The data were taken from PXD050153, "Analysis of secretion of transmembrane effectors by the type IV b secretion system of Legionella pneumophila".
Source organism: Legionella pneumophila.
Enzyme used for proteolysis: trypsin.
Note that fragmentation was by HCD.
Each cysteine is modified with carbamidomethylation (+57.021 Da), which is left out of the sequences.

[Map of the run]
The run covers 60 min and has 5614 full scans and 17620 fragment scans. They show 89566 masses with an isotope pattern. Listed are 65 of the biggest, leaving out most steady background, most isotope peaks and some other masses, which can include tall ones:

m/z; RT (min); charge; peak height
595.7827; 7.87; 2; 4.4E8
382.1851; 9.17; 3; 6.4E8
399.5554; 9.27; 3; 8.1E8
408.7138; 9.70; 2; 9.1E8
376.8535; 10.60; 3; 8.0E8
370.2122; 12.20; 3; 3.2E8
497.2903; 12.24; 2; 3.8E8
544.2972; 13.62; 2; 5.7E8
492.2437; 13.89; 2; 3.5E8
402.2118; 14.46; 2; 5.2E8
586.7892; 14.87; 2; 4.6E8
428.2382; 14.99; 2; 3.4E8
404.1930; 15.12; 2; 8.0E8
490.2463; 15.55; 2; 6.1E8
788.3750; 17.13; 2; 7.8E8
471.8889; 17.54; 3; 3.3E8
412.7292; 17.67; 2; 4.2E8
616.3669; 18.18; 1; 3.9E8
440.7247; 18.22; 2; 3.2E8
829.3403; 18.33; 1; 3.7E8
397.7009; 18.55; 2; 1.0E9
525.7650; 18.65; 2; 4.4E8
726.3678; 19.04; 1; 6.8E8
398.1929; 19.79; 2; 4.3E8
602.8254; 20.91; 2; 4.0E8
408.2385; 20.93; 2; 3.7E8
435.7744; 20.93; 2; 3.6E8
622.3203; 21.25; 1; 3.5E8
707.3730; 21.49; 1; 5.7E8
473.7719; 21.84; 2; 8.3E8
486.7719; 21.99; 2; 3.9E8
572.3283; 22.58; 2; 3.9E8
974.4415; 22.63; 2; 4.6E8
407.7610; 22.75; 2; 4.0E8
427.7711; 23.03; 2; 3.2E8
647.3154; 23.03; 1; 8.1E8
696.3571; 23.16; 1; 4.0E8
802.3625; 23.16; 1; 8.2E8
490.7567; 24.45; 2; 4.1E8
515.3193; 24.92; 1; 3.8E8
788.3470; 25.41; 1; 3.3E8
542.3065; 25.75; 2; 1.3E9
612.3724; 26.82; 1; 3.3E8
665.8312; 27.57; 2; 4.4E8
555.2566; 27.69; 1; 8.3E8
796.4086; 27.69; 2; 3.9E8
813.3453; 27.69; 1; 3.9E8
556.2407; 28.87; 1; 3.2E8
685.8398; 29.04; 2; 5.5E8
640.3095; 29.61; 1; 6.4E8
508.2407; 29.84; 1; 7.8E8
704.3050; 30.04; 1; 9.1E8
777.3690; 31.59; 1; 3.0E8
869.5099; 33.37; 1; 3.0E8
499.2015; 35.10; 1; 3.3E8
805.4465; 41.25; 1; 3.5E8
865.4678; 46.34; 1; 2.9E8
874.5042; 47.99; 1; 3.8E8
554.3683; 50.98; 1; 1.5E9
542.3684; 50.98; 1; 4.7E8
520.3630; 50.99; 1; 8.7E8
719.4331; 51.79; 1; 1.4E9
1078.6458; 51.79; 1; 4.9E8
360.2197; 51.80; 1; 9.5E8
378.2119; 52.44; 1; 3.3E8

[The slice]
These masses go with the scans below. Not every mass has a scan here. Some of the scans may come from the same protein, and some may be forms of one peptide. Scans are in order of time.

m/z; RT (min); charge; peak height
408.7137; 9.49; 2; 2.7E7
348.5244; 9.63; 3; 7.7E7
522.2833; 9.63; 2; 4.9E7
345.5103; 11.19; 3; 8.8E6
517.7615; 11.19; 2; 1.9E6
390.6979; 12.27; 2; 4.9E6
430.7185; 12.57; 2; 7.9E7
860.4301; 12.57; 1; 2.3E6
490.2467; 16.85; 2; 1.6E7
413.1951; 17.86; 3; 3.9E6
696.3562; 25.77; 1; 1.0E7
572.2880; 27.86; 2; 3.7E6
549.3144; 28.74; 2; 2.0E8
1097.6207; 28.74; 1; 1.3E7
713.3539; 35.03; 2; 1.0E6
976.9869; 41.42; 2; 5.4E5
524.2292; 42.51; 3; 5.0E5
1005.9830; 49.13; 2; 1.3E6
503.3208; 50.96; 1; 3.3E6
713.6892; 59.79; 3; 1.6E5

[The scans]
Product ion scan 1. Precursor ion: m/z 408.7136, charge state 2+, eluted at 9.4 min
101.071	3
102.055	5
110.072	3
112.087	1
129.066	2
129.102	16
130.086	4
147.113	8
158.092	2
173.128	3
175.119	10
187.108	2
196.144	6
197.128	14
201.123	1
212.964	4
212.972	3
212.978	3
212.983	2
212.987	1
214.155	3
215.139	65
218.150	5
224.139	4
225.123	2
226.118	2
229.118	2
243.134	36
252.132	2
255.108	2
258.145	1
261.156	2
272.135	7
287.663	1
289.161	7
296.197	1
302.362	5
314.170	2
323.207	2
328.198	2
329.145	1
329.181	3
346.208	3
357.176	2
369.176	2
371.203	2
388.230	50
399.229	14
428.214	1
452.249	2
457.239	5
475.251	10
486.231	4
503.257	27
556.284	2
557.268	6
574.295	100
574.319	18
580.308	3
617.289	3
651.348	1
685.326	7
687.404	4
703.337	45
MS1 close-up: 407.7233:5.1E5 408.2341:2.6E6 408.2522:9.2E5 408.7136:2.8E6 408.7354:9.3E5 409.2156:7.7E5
Annotation: 102.06 imm. E | 112.09 imm. R-NH3 | 158.09 y1-NH3+ | 175.12 y1+ | 215.14 a2+ | 225.12 b2-H2O+ | 243.13 b2+ | 252.13 y4++ | 272.14 y2-NH3+ | 289.16 y2+ | 314.17 b3+ | 329.15 int(DVN) | 371.20 y3-NH3+ | 388.23 y3+ | 486.23 y4-NH3+ | 503.26 y4+ | 556.28 y5-H2O+ | 557.27 y5-NH3+ | 574.30 y5+ | 685.33 y6-H2O+ | 703.34 y6+
Proposed peptide: IEADVNR
Estimated probability: 0.99
Apparently also in the isolation window: QLVEQAK/2 at m/z 408.23, with 147.11 y1+ | 218.15 y2+ | 346.21 y3+ | 475.25 y4+ | 574.32 y5+ | 687.40 y6+

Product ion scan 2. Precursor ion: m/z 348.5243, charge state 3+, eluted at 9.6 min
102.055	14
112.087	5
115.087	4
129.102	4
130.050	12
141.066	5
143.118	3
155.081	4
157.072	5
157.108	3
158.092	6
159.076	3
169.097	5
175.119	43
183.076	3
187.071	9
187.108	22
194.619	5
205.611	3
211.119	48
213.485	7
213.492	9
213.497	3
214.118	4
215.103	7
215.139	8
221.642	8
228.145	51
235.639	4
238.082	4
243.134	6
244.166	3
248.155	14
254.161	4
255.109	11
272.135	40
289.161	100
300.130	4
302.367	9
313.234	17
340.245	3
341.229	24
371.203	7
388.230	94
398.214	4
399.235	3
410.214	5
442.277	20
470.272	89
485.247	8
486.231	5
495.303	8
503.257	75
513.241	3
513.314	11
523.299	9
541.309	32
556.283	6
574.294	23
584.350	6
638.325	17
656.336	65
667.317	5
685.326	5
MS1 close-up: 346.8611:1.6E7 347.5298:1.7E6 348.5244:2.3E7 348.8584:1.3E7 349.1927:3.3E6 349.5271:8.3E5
Against scan 1, this peptide measures about 227.14 Da heavier. Recurring here: scan 1's y1+, y2+, y3+, y4+ and y5+. Moved by the same mass: that scan's b2+ to 470.27 (b4+ here), b3+ to 541.31 (b5+ here).
Annotation: 102.06 imm. E | 112.09 imm. R-NH3 | 157.11 y1-H2O+ | 158.09 y1-NH3+ | 159.08 int(AD-CO) | 175.12 y1+ | 187.07 int(AD) | 187.11 int(DV-CO) | 194.62 y3++ | 211.12 b2-NH3+ | 214.12 int(VN) | 215.10 int(DV) | 215.14 int(IE-CO) | 228.15 b2+ | 235.64 b4++ | 243.13 int(IE) | 272.14 y2-NH3+ | 289.16 y2+ | 313.23 a3+ | 341.23 b3+ | 371.20 y3-NH3+ | 388.23 y3+ | 399.24 int(RIE) | 442.28 a4+ | 470.27 b4+ | 485.25 y4-H2O+ | 486.23 y4-NH3+ | 503.26 y4+ | 513.31 a5+ | 523.30 b5-H2O+ | 541.31 b5+ | 556.28 y5-H2O+ | 574.29 y5+ | 638.33 b6-H2O+ | 656.34 b6+ | 685.33 y6-H2O+
Proposed peptide: ARIEADVNR
Estimated probability: 0.99

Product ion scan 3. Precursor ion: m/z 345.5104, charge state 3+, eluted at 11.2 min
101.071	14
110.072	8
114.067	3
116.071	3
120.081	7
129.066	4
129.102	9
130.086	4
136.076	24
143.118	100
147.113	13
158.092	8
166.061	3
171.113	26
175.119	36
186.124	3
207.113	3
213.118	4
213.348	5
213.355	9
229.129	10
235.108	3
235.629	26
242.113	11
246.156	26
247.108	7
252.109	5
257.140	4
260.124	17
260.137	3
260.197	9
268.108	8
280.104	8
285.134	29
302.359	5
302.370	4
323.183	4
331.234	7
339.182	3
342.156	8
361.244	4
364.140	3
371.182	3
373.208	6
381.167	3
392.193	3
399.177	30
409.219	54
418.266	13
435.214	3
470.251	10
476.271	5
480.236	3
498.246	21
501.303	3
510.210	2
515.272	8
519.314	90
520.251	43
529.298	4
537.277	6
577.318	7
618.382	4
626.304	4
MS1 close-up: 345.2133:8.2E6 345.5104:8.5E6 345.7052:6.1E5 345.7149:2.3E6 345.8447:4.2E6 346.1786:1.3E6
Annotation: 101.07 imm. Q | 110.07 imm. H | 120.08 imm. F | 136.08 imm. Y | 158.09 y1-NH3+ | 175.12 y1+ | 207.11 int(YA-CO) | 229.13 y2-NH3+ | 235.11 int(YA) | 246.16 y2+ | 252.11 int(HGG) | 257.14 a2+ | 285.13 b2+ | 342.16 b3+ | 371.18 a4+ | 381.17 b4-H2O+ | 392.19 y3-NH3+ | 399.18 b4+ | 409.22 y3+ | 470.25 a5+ | 480.24 b5-H2O+ | 498.25 b5+ | 520.25 y4-NH3+ | 537.28 y4+ | 626.30 b6+
Proposed peptide: FHGGVQYAR
Estimated probability: 0.99

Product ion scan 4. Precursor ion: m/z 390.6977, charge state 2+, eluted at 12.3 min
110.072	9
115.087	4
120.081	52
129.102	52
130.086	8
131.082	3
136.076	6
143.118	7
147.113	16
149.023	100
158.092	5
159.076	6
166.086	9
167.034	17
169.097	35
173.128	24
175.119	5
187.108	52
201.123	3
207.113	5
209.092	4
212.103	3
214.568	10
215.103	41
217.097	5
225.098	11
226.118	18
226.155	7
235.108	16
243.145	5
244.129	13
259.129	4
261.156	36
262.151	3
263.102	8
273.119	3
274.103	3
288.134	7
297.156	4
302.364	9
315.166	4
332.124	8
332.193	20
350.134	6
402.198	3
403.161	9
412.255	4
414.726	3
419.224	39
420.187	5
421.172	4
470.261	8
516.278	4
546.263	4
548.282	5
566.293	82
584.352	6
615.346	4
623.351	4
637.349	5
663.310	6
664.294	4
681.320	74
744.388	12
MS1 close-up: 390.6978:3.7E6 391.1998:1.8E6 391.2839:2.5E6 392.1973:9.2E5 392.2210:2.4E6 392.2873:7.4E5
Annotation: 120.08 imm. F | 129.10 y1-H2O+ | 130.09 y1-NH3+ | 131.08 int(SA-CO) | 147.11 y1+ | 159.08 int(SA) | 187.11 a2+ | 207.11 int(FS-CO) | 215.10 b2+ | 217.10 int(FS-H2O) | 235.11 int(FS) | 243.15 y2-H2O+ | 244.13 y2-NH3+ | 261.16 y2+ | 263.10 int(DF) | 273.12 int(SAN) | 315.17 y3-NH3+ | 332.12 int(DFS-H2O) | 332.19 y3+ | 350.13 int(DFS) | 402.20 y4-NH3+ | 419.22 y4+ | 420.19 int(FSAN) | 421.17 int(DFSA) | 548.28 y5-H2O+ | 566.29 y5+ | 663.31 y6-H2O+ | 664.29 y6-NH3+ | 681.32 y6+
Proposed peptide: VDFSANK
Estimated probability: 0.99

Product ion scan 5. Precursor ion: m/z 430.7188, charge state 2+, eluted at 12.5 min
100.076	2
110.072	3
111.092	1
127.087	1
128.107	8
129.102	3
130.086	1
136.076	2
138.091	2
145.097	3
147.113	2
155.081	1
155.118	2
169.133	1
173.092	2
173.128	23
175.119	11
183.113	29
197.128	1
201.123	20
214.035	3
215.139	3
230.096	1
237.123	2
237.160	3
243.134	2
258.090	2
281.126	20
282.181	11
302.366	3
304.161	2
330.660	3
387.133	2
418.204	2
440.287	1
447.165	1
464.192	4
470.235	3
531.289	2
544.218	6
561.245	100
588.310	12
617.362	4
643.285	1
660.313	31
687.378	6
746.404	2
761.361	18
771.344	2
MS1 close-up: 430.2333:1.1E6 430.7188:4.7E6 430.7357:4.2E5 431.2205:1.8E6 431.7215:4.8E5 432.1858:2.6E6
Annotation: 169.13 int(VP-CO) | 173.13 a2+ | 175.12 y1+ | 183.11 b2-H2O+ | 197.13 int(VP) | 201.12 b2+ | 230.10 int(PC-CO) | 258.09 int(PC) | 281.13 y4++ | 282.18 b3-H2O+ | 304.16 y2+ | 330.66 y5++ | 387.13 int(PCE) | 447.17 y3-NH3+ | 464.19 y3+ | 544.22 y4-NH3+ | 561.25 y4+ | 643.29 y5-NH3+ | 660.31 y5+ | 761.36 y6+
Proposed peptide: VTVPCER
Estimated probability: 0.99

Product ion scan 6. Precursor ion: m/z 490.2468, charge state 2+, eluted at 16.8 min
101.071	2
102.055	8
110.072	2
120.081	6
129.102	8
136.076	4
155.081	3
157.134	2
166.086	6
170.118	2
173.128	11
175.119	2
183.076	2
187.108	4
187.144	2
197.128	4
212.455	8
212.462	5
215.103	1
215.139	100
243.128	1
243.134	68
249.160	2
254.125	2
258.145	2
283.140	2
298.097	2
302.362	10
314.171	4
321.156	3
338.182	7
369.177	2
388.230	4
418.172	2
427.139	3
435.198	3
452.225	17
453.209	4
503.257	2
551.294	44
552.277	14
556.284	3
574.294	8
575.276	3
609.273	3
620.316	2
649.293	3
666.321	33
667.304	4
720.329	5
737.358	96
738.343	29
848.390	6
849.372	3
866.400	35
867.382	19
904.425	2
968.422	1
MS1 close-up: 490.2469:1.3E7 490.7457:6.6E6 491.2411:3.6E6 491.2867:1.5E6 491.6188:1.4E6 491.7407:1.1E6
Relative to scan 1, the neutral mass is about 163.07 Da heavier. Shared peaks include that scan's b2+ and b3+. Moved by the same mass: that scan's y1+ to 338.18 (y2+ here), y2+ to 452.23 (y3+ here), y3+ to 551.29 (y4+ here), y4+ to 666.32 (y5+ here), y5+ to 737.36 (y6+ here).
Annotation: 102.06 imm. E | 136.08 imm. Y | 187.11 int(DV-CO) | 215.10 int(DV) | 215.14 a2+ | 243.13 b2+ | 314.17 b3+ | 321.16 y2-NH3+ | 338.18 y2+ | 435.20 y3-NH3+ | 452.23 y3+ | 551.29 y4+ | 649.29 y5-NH3+ | 666.32 y5+ | 720.33 y6-NH3+ | 737.36 y6+ | 848.39 y7-H2O+ | 849.37 y7-NH3+ | 866.40 y7+
Proposed peptide: IEADVNRY
Estimated probability: 0.99

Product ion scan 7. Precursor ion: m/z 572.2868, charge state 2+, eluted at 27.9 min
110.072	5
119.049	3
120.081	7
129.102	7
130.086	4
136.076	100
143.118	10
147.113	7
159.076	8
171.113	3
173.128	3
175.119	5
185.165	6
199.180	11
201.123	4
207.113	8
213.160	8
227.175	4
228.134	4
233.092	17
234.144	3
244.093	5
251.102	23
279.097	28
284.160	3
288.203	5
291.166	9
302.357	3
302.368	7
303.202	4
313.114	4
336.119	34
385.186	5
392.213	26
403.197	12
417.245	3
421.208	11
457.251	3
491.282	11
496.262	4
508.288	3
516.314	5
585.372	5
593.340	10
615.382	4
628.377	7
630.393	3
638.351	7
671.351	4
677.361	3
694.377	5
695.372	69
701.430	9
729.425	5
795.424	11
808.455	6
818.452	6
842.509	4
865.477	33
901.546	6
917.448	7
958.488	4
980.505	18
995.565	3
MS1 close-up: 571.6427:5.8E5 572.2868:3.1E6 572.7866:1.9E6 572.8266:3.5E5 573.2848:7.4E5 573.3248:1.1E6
Annotation: 120.08 imm. F | 129.10 y1-H2O+ | 130.09 y1-NH3+ | 136.08 imm. Y | 143.12 int(GI-CO) | 147.11 y1+ | 159.08 int(TG) | 171.11 int(GI) | 173.13 int(VT-CO) | 201.12 int(VT) | 228.13 int(GIG) | 234.14 y2+ | 251.10 a2+ | 279.10 b2+ | 291.17 y3+ | 336.12 b3+ | 392.21 y4+ | 491.28 y5+ | 638.35 y6+ | 677.36 y7-H2O+ | 695.37 y7+ | 808.46 y8+ | 865.48 y9+ | 980.51 y10+
Proposed peptide: YDGIGFVTGSK
Estimated probability: 0.99

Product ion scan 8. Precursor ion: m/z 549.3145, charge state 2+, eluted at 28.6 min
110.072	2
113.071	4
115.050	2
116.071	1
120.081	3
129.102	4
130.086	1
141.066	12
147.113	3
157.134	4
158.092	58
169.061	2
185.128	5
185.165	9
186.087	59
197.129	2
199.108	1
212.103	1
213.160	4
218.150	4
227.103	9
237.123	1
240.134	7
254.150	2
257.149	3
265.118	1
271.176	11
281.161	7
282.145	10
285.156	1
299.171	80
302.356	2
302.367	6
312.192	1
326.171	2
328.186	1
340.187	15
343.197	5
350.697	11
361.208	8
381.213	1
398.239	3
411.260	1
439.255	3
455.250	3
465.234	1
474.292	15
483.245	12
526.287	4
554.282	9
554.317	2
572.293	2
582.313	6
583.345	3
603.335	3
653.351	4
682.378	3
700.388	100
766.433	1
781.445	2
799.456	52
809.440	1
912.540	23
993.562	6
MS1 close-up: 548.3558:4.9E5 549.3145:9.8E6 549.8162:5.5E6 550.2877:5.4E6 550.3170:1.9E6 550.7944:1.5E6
Annotation: 129.10 y1-H2O+ | 130.09 y1-NH3+ | 147.11 y1+ | 157.13 int(AI-CO) | 158.09 a2+ | 169.06 b2-NH3+ | 185.13 int(AI) | 185.17 int(IV-CO) | 186.09 b2+ | 197.13 int(VP) | 199.11 int(PE-CO) | 213.16 int(IV) | 218.15 y2+ | 227.10 int(PE) | 257.15 int(LE(me)) | 271.18 a3+ | 281.16 b3-H2O+ | 282.15 b3-NH3+ | 299.17 b3+ | 326.17 int(VPE) | 328.19 int(LE(me)A) | 340.19 int(PEL) | 343.20 y3-H2O+ | 350.70 y6++ | 361.21 y3+ | 381.21 b4-NH3+ | 398.24 b4+ | 439.26 int(IVPE) | 474.29 y4+ | 483.25 int(PELE(me)) | 554.28 int(PELE(me)A) | 603.34 y5+ | 682.38 y6-H2O+ | 700.39 y6+ | 781.45 y7-H2O+ | 799.46 y7+ | 912.54 y8+
Proposed peptide: NAIVPELE(me)AK
Estimated probability: 0.90

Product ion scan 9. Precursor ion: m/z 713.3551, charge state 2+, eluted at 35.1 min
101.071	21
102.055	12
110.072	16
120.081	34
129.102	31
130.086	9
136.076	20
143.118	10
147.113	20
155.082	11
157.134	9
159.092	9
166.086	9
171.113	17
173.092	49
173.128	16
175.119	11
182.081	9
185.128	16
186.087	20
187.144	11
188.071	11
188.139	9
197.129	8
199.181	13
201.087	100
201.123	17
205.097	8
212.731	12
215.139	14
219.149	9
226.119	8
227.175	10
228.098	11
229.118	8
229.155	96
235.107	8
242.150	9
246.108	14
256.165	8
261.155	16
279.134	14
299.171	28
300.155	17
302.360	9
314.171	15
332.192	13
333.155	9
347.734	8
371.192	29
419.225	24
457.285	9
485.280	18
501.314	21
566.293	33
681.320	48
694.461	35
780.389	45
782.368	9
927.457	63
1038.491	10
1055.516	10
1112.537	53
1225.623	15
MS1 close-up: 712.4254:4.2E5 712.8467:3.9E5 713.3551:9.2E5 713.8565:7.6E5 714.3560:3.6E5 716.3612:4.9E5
Compared with scan 4, the neutral mass is about 645.31 Da heavier. The peaks in common include that scan's y1+, y2+, y3+, y4+, y5+ and y6+.
Annotation: 101.07 imm. Q | 102.06 imm. E | 120.08 imm. F | 129.10 y1-H2O+ | 130.09 y1-NH3+ | 143.12 int(LG-CO) | 147.11 y1+ | 171.11 int(LG) | 173.09 a2+ | 186.09 int(GQ) | 201.09 b2+ | 235.11 int(FS) | 261.16 y2+ | 299.17 int(LGQ) | 300.16 int(ELG) | 314.17 b3+ | 332.19 y3+ | 333.16 int(GQF) | 371.19 b4+ | 419.23 y4+ | 566.29 y5+ | 681.32 y6+ | 780.39 y7+ | 927.46 y8+ | 1038.49 y9-NH3+ | 1055.52 y9+ | 1112.54 y10+ | 1225.62 y11+
Proposed peptide: AELGQFVDFSANK
Estimated probability: 0.99

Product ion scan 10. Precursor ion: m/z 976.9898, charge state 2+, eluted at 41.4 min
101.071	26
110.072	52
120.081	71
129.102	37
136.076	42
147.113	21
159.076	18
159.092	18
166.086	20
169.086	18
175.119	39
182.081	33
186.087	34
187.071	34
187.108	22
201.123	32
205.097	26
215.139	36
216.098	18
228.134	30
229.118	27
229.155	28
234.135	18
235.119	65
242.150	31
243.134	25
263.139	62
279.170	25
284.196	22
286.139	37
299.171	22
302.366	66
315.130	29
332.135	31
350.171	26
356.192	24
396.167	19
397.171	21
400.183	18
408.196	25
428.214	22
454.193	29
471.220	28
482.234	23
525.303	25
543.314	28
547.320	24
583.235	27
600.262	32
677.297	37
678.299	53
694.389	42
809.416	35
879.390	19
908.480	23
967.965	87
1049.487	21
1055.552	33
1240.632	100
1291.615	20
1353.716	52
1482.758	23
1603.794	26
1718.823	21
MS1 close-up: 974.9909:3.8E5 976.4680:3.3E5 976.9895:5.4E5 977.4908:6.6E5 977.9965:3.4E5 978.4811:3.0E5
Annotation: 101.07 imm. Q | 120.08 imm. F | 129.10 y1-H2O+ | 147.11 y1+ | 159.08 a2+ | 187.07 b2+ | 286.14 b3+ | 299.17 int(LGQ) | 315.13 int(NAE) | 356.19 int(AVNA) | 400.18 b4+ | 428.21 int(NAEL) | 454.19 b5-NH3+ | 471.22 b5+ | 547.32 y5+ | 583.24 b6-NH3+ | 600.26 b6+ | 694.39 y6+ | 809.42 y7+ | 908.48 y8+ | 1055.55 y9+ | 1240.63 y11+ | 1353.72 y12+ | 1482.76 y13+
Proposed peptide: DAVNAELGQFVDFSANKK
Estimated probability: 0.99

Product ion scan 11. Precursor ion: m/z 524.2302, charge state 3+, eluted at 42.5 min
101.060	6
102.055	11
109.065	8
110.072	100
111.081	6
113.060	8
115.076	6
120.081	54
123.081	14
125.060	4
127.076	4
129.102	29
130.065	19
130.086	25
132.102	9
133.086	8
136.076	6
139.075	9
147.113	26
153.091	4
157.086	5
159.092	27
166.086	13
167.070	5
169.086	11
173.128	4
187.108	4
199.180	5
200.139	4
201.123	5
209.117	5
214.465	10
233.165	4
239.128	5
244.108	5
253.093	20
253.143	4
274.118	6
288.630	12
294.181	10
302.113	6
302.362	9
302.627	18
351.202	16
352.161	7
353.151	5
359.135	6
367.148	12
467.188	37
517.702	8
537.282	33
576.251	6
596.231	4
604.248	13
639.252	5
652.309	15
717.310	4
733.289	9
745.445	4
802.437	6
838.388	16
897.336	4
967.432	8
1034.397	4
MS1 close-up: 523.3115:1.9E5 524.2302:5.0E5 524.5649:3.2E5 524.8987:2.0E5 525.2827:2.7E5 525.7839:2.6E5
Annotation: 102.06 imm. E | 110.07 imm. H | 120.08 imm. F | 129.10 y1-H2O+ | 130.09 y1-NH3+ | 147.11 y1+ | 159.09 imm. W | 244.11 int(WG) | 253.09 b2+ | 274.12 int(WD-CO) | 294.18 y2+ | 302.11 int(WD) | 302.63 b5++ | 351.20 y3+ | 352.16 b3+ | 359.14 int(DWG) | 367.15 b6++ | 467.19 b4+ | 517.70 b8++ | 537.28 y4+ | 576.25 a5+ | 604.25 b5+ | 639.25 b10++ | 652.31 y5+ | 717.31 y11++ | 733.29 b6+ | 838.39 y6+ | 967.43 y7+ | 1034.40 b8+
Proposed peptide: HDVDHEWDWGFK
Estimated probability: 0.99

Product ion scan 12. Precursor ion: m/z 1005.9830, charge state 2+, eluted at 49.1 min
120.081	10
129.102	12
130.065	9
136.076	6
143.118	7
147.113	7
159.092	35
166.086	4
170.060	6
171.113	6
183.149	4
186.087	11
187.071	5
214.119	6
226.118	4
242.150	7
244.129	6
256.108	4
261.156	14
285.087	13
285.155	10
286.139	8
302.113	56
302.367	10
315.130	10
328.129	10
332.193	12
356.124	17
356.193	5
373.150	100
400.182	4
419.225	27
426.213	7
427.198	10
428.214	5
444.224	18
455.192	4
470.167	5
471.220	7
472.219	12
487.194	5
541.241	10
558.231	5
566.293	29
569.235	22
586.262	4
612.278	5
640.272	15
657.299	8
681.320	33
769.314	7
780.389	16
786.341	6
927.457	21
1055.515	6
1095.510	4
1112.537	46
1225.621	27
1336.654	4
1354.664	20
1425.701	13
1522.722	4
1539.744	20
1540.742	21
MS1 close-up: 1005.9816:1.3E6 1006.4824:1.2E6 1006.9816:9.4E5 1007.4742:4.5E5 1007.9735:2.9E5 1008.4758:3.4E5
Relative to scan 9, this peptide measures about 585.26 Da heavier. Shared peaks include scan 9's y4+, y5+, y6+, y7+, y8+, y9+, y10+ and y11+. Shifted by that mass: scan 9's b2+ to 786.34 (b7+ here).
Annotation: 120.08 imm. F | 129.10 y1-H2O+ | 143.12 int(AV-CO) | 147.11 y1+ | 159.09 imm. W | 171.11 int(AV) | 186.09 int(NA) | 187.07 int(DA) | 214.12 int(VN) | 244.13 y2-NH3+ | 261.16 y2+ | 285.16 int(AVN) | 286.14 int(DAV) | 302.11 b2+ | 315.13 int(NAE) | 332.19 y3+ | 356.19 int(AVNA) | 373.15 b3+ | 400.18 int(DAVN) | 419.23 y4+ | 428.21 int(NAEL) | 444.22 a4+ | 472.22 b4+ | 566.29 y5+ | 569.24 b5-NH3+ | 586.26 b5+ | 640.27 b6-NH3+ | 657.30 b6+ | 681.32 y6+ | 769.31 b7-NH3+ | 780.39 y7+ | 786.34 b7+ | 927.46 y8+ | 1055.52 y9+ | 1095.51 y10-NH3+ | 1112.54 y10+ | 1225.62 y11+ | 1336.65 y12-H2O+ | 1354.66 y12+ | 1425.70 y13+ | 1522.72 y14-NH3+ | 1539.74 y14+ | 1540.74 y14+ iso1
Proposed peptide: WDAVNAELGQFVDFSANK
Estimated probability: 0.99

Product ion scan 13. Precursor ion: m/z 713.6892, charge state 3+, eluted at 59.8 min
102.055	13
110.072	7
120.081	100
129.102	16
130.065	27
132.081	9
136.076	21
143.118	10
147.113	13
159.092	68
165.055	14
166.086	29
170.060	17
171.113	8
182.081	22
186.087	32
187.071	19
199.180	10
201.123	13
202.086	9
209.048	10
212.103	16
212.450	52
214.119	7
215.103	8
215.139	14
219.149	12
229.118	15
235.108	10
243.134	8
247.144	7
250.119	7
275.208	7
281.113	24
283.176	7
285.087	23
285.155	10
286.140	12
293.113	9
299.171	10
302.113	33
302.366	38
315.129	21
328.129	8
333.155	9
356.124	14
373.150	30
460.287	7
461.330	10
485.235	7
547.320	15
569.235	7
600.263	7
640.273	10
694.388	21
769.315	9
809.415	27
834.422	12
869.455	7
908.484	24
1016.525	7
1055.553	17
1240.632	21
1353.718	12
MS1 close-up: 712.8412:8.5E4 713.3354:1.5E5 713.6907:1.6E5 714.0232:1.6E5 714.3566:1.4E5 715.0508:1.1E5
Relative to scan 12, the neutral mass is about 128.09 Da heavier. The peaks in common include that scan's b2+, b3+ and y1+. Shifted by that mass: scan 12's y3+ to 460.29 (y4+ here), y4+ to 547.32 (y5+ here), y5+ to 694.39 (y6+ here), y6+ to 809.42 (y7+ here), y7+ to 908.48 (y8+ here).
Annotation: 102.06 imm. E | 120.08 imm. F | 129.10 y1-H2O+ | 147.11 y1+ | 159.09 imm. W | 275.21 y2+ | 285.16 int(AVN) | 286.14 int(DAV) | 299.17 int(LGQ) | 302.11 b2+ | 315.13 int(NAE) | 333.16 int(GQF) | 373.15 b3+ | 460.29 y4+ | 547.32 y5+ | 569.24 b5-NH3+ | 640.27 b6-NH3+ | 694.39 y6+ | 769.32 b7-NH3+ | 809.42 y7+ | 834.42 y15++ | 908.48 y8+ | 1055.55 y9+ | 1240.63 y11+ | 1353.72 y12+
Proposed peptide: WDAVNAELGQFVDFSANKK
Estimated probability: 0.99

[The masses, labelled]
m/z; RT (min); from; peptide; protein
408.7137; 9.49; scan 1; IEADVNR; Major outer membrane protein (Q5ZRC1)
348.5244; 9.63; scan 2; ARIEADVNR; Major outer membrane protein (Q5ZRC1)
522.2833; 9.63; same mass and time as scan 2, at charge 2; ARIEADVNR; Major outer membrane protein (Q5ZRC1)
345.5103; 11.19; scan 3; FHGGVQYAR; Major outer membrane protein (Q5ZRC1)
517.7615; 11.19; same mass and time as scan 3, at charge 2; FHGGVQYAR; Major outer membrane protein (Q5ZRC1)
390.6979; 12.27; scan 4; VDFSANK; Major outer membrane protein (Q5ZRC1)
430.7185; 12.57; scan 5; VTVPCER; Major outer membrane protein (Q5ZRC1)
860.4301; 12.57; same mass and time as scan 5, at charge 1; VTVPCER; Major outer membrane protein (Q5ZRC1)
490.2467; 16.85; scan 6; IEADVNRY; Major outer membrane protein (Q5ZRC1)
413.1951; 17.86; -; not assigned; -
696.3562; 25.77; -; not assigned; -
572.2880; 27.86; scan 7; YDGIGFVTGSK; Major outer membrane protein (Q5ZRC1)
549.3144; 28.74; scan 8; NAIVPELE(me)AK; Major outer membrane protein (Q5ZRC1)
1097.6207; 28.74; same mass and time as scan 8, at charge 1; NAIVPELE(me)AK; Major outer membrane protein (Q5ZRC1)
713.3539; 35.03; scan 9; AELGQFVDFSANK; Major outer membrane protein (Q5ZRC1)
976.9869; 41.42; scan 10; DAVNAELGQFVDFSANKK; Major outer membrane protein (Q5ZRC1)
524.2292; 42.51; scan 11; HDVDHEWDWGFK; Major outer membrane protein (Q5ZRC1)
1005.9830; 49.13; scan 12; WDAVNAELGQFVDFSANK; Major outer membrane protein (Q5ZRC1)
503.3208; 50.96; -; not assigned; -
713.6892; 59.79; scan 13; WDAVNAELGQFVDFSANKK; Major outer membrane protein (Q5ZRC1)

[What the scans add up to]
- Scans 1, 2, 3, 4, 5, 6, 7, 8, 9, 10, 11, 12 and 13: 13 peptides of Major outer membrane protein (lpg2961, Q5ZRC1). These scans cover residues 33-39, 74-85, 125-143, 146-162 and 212-232 of its 288 residues.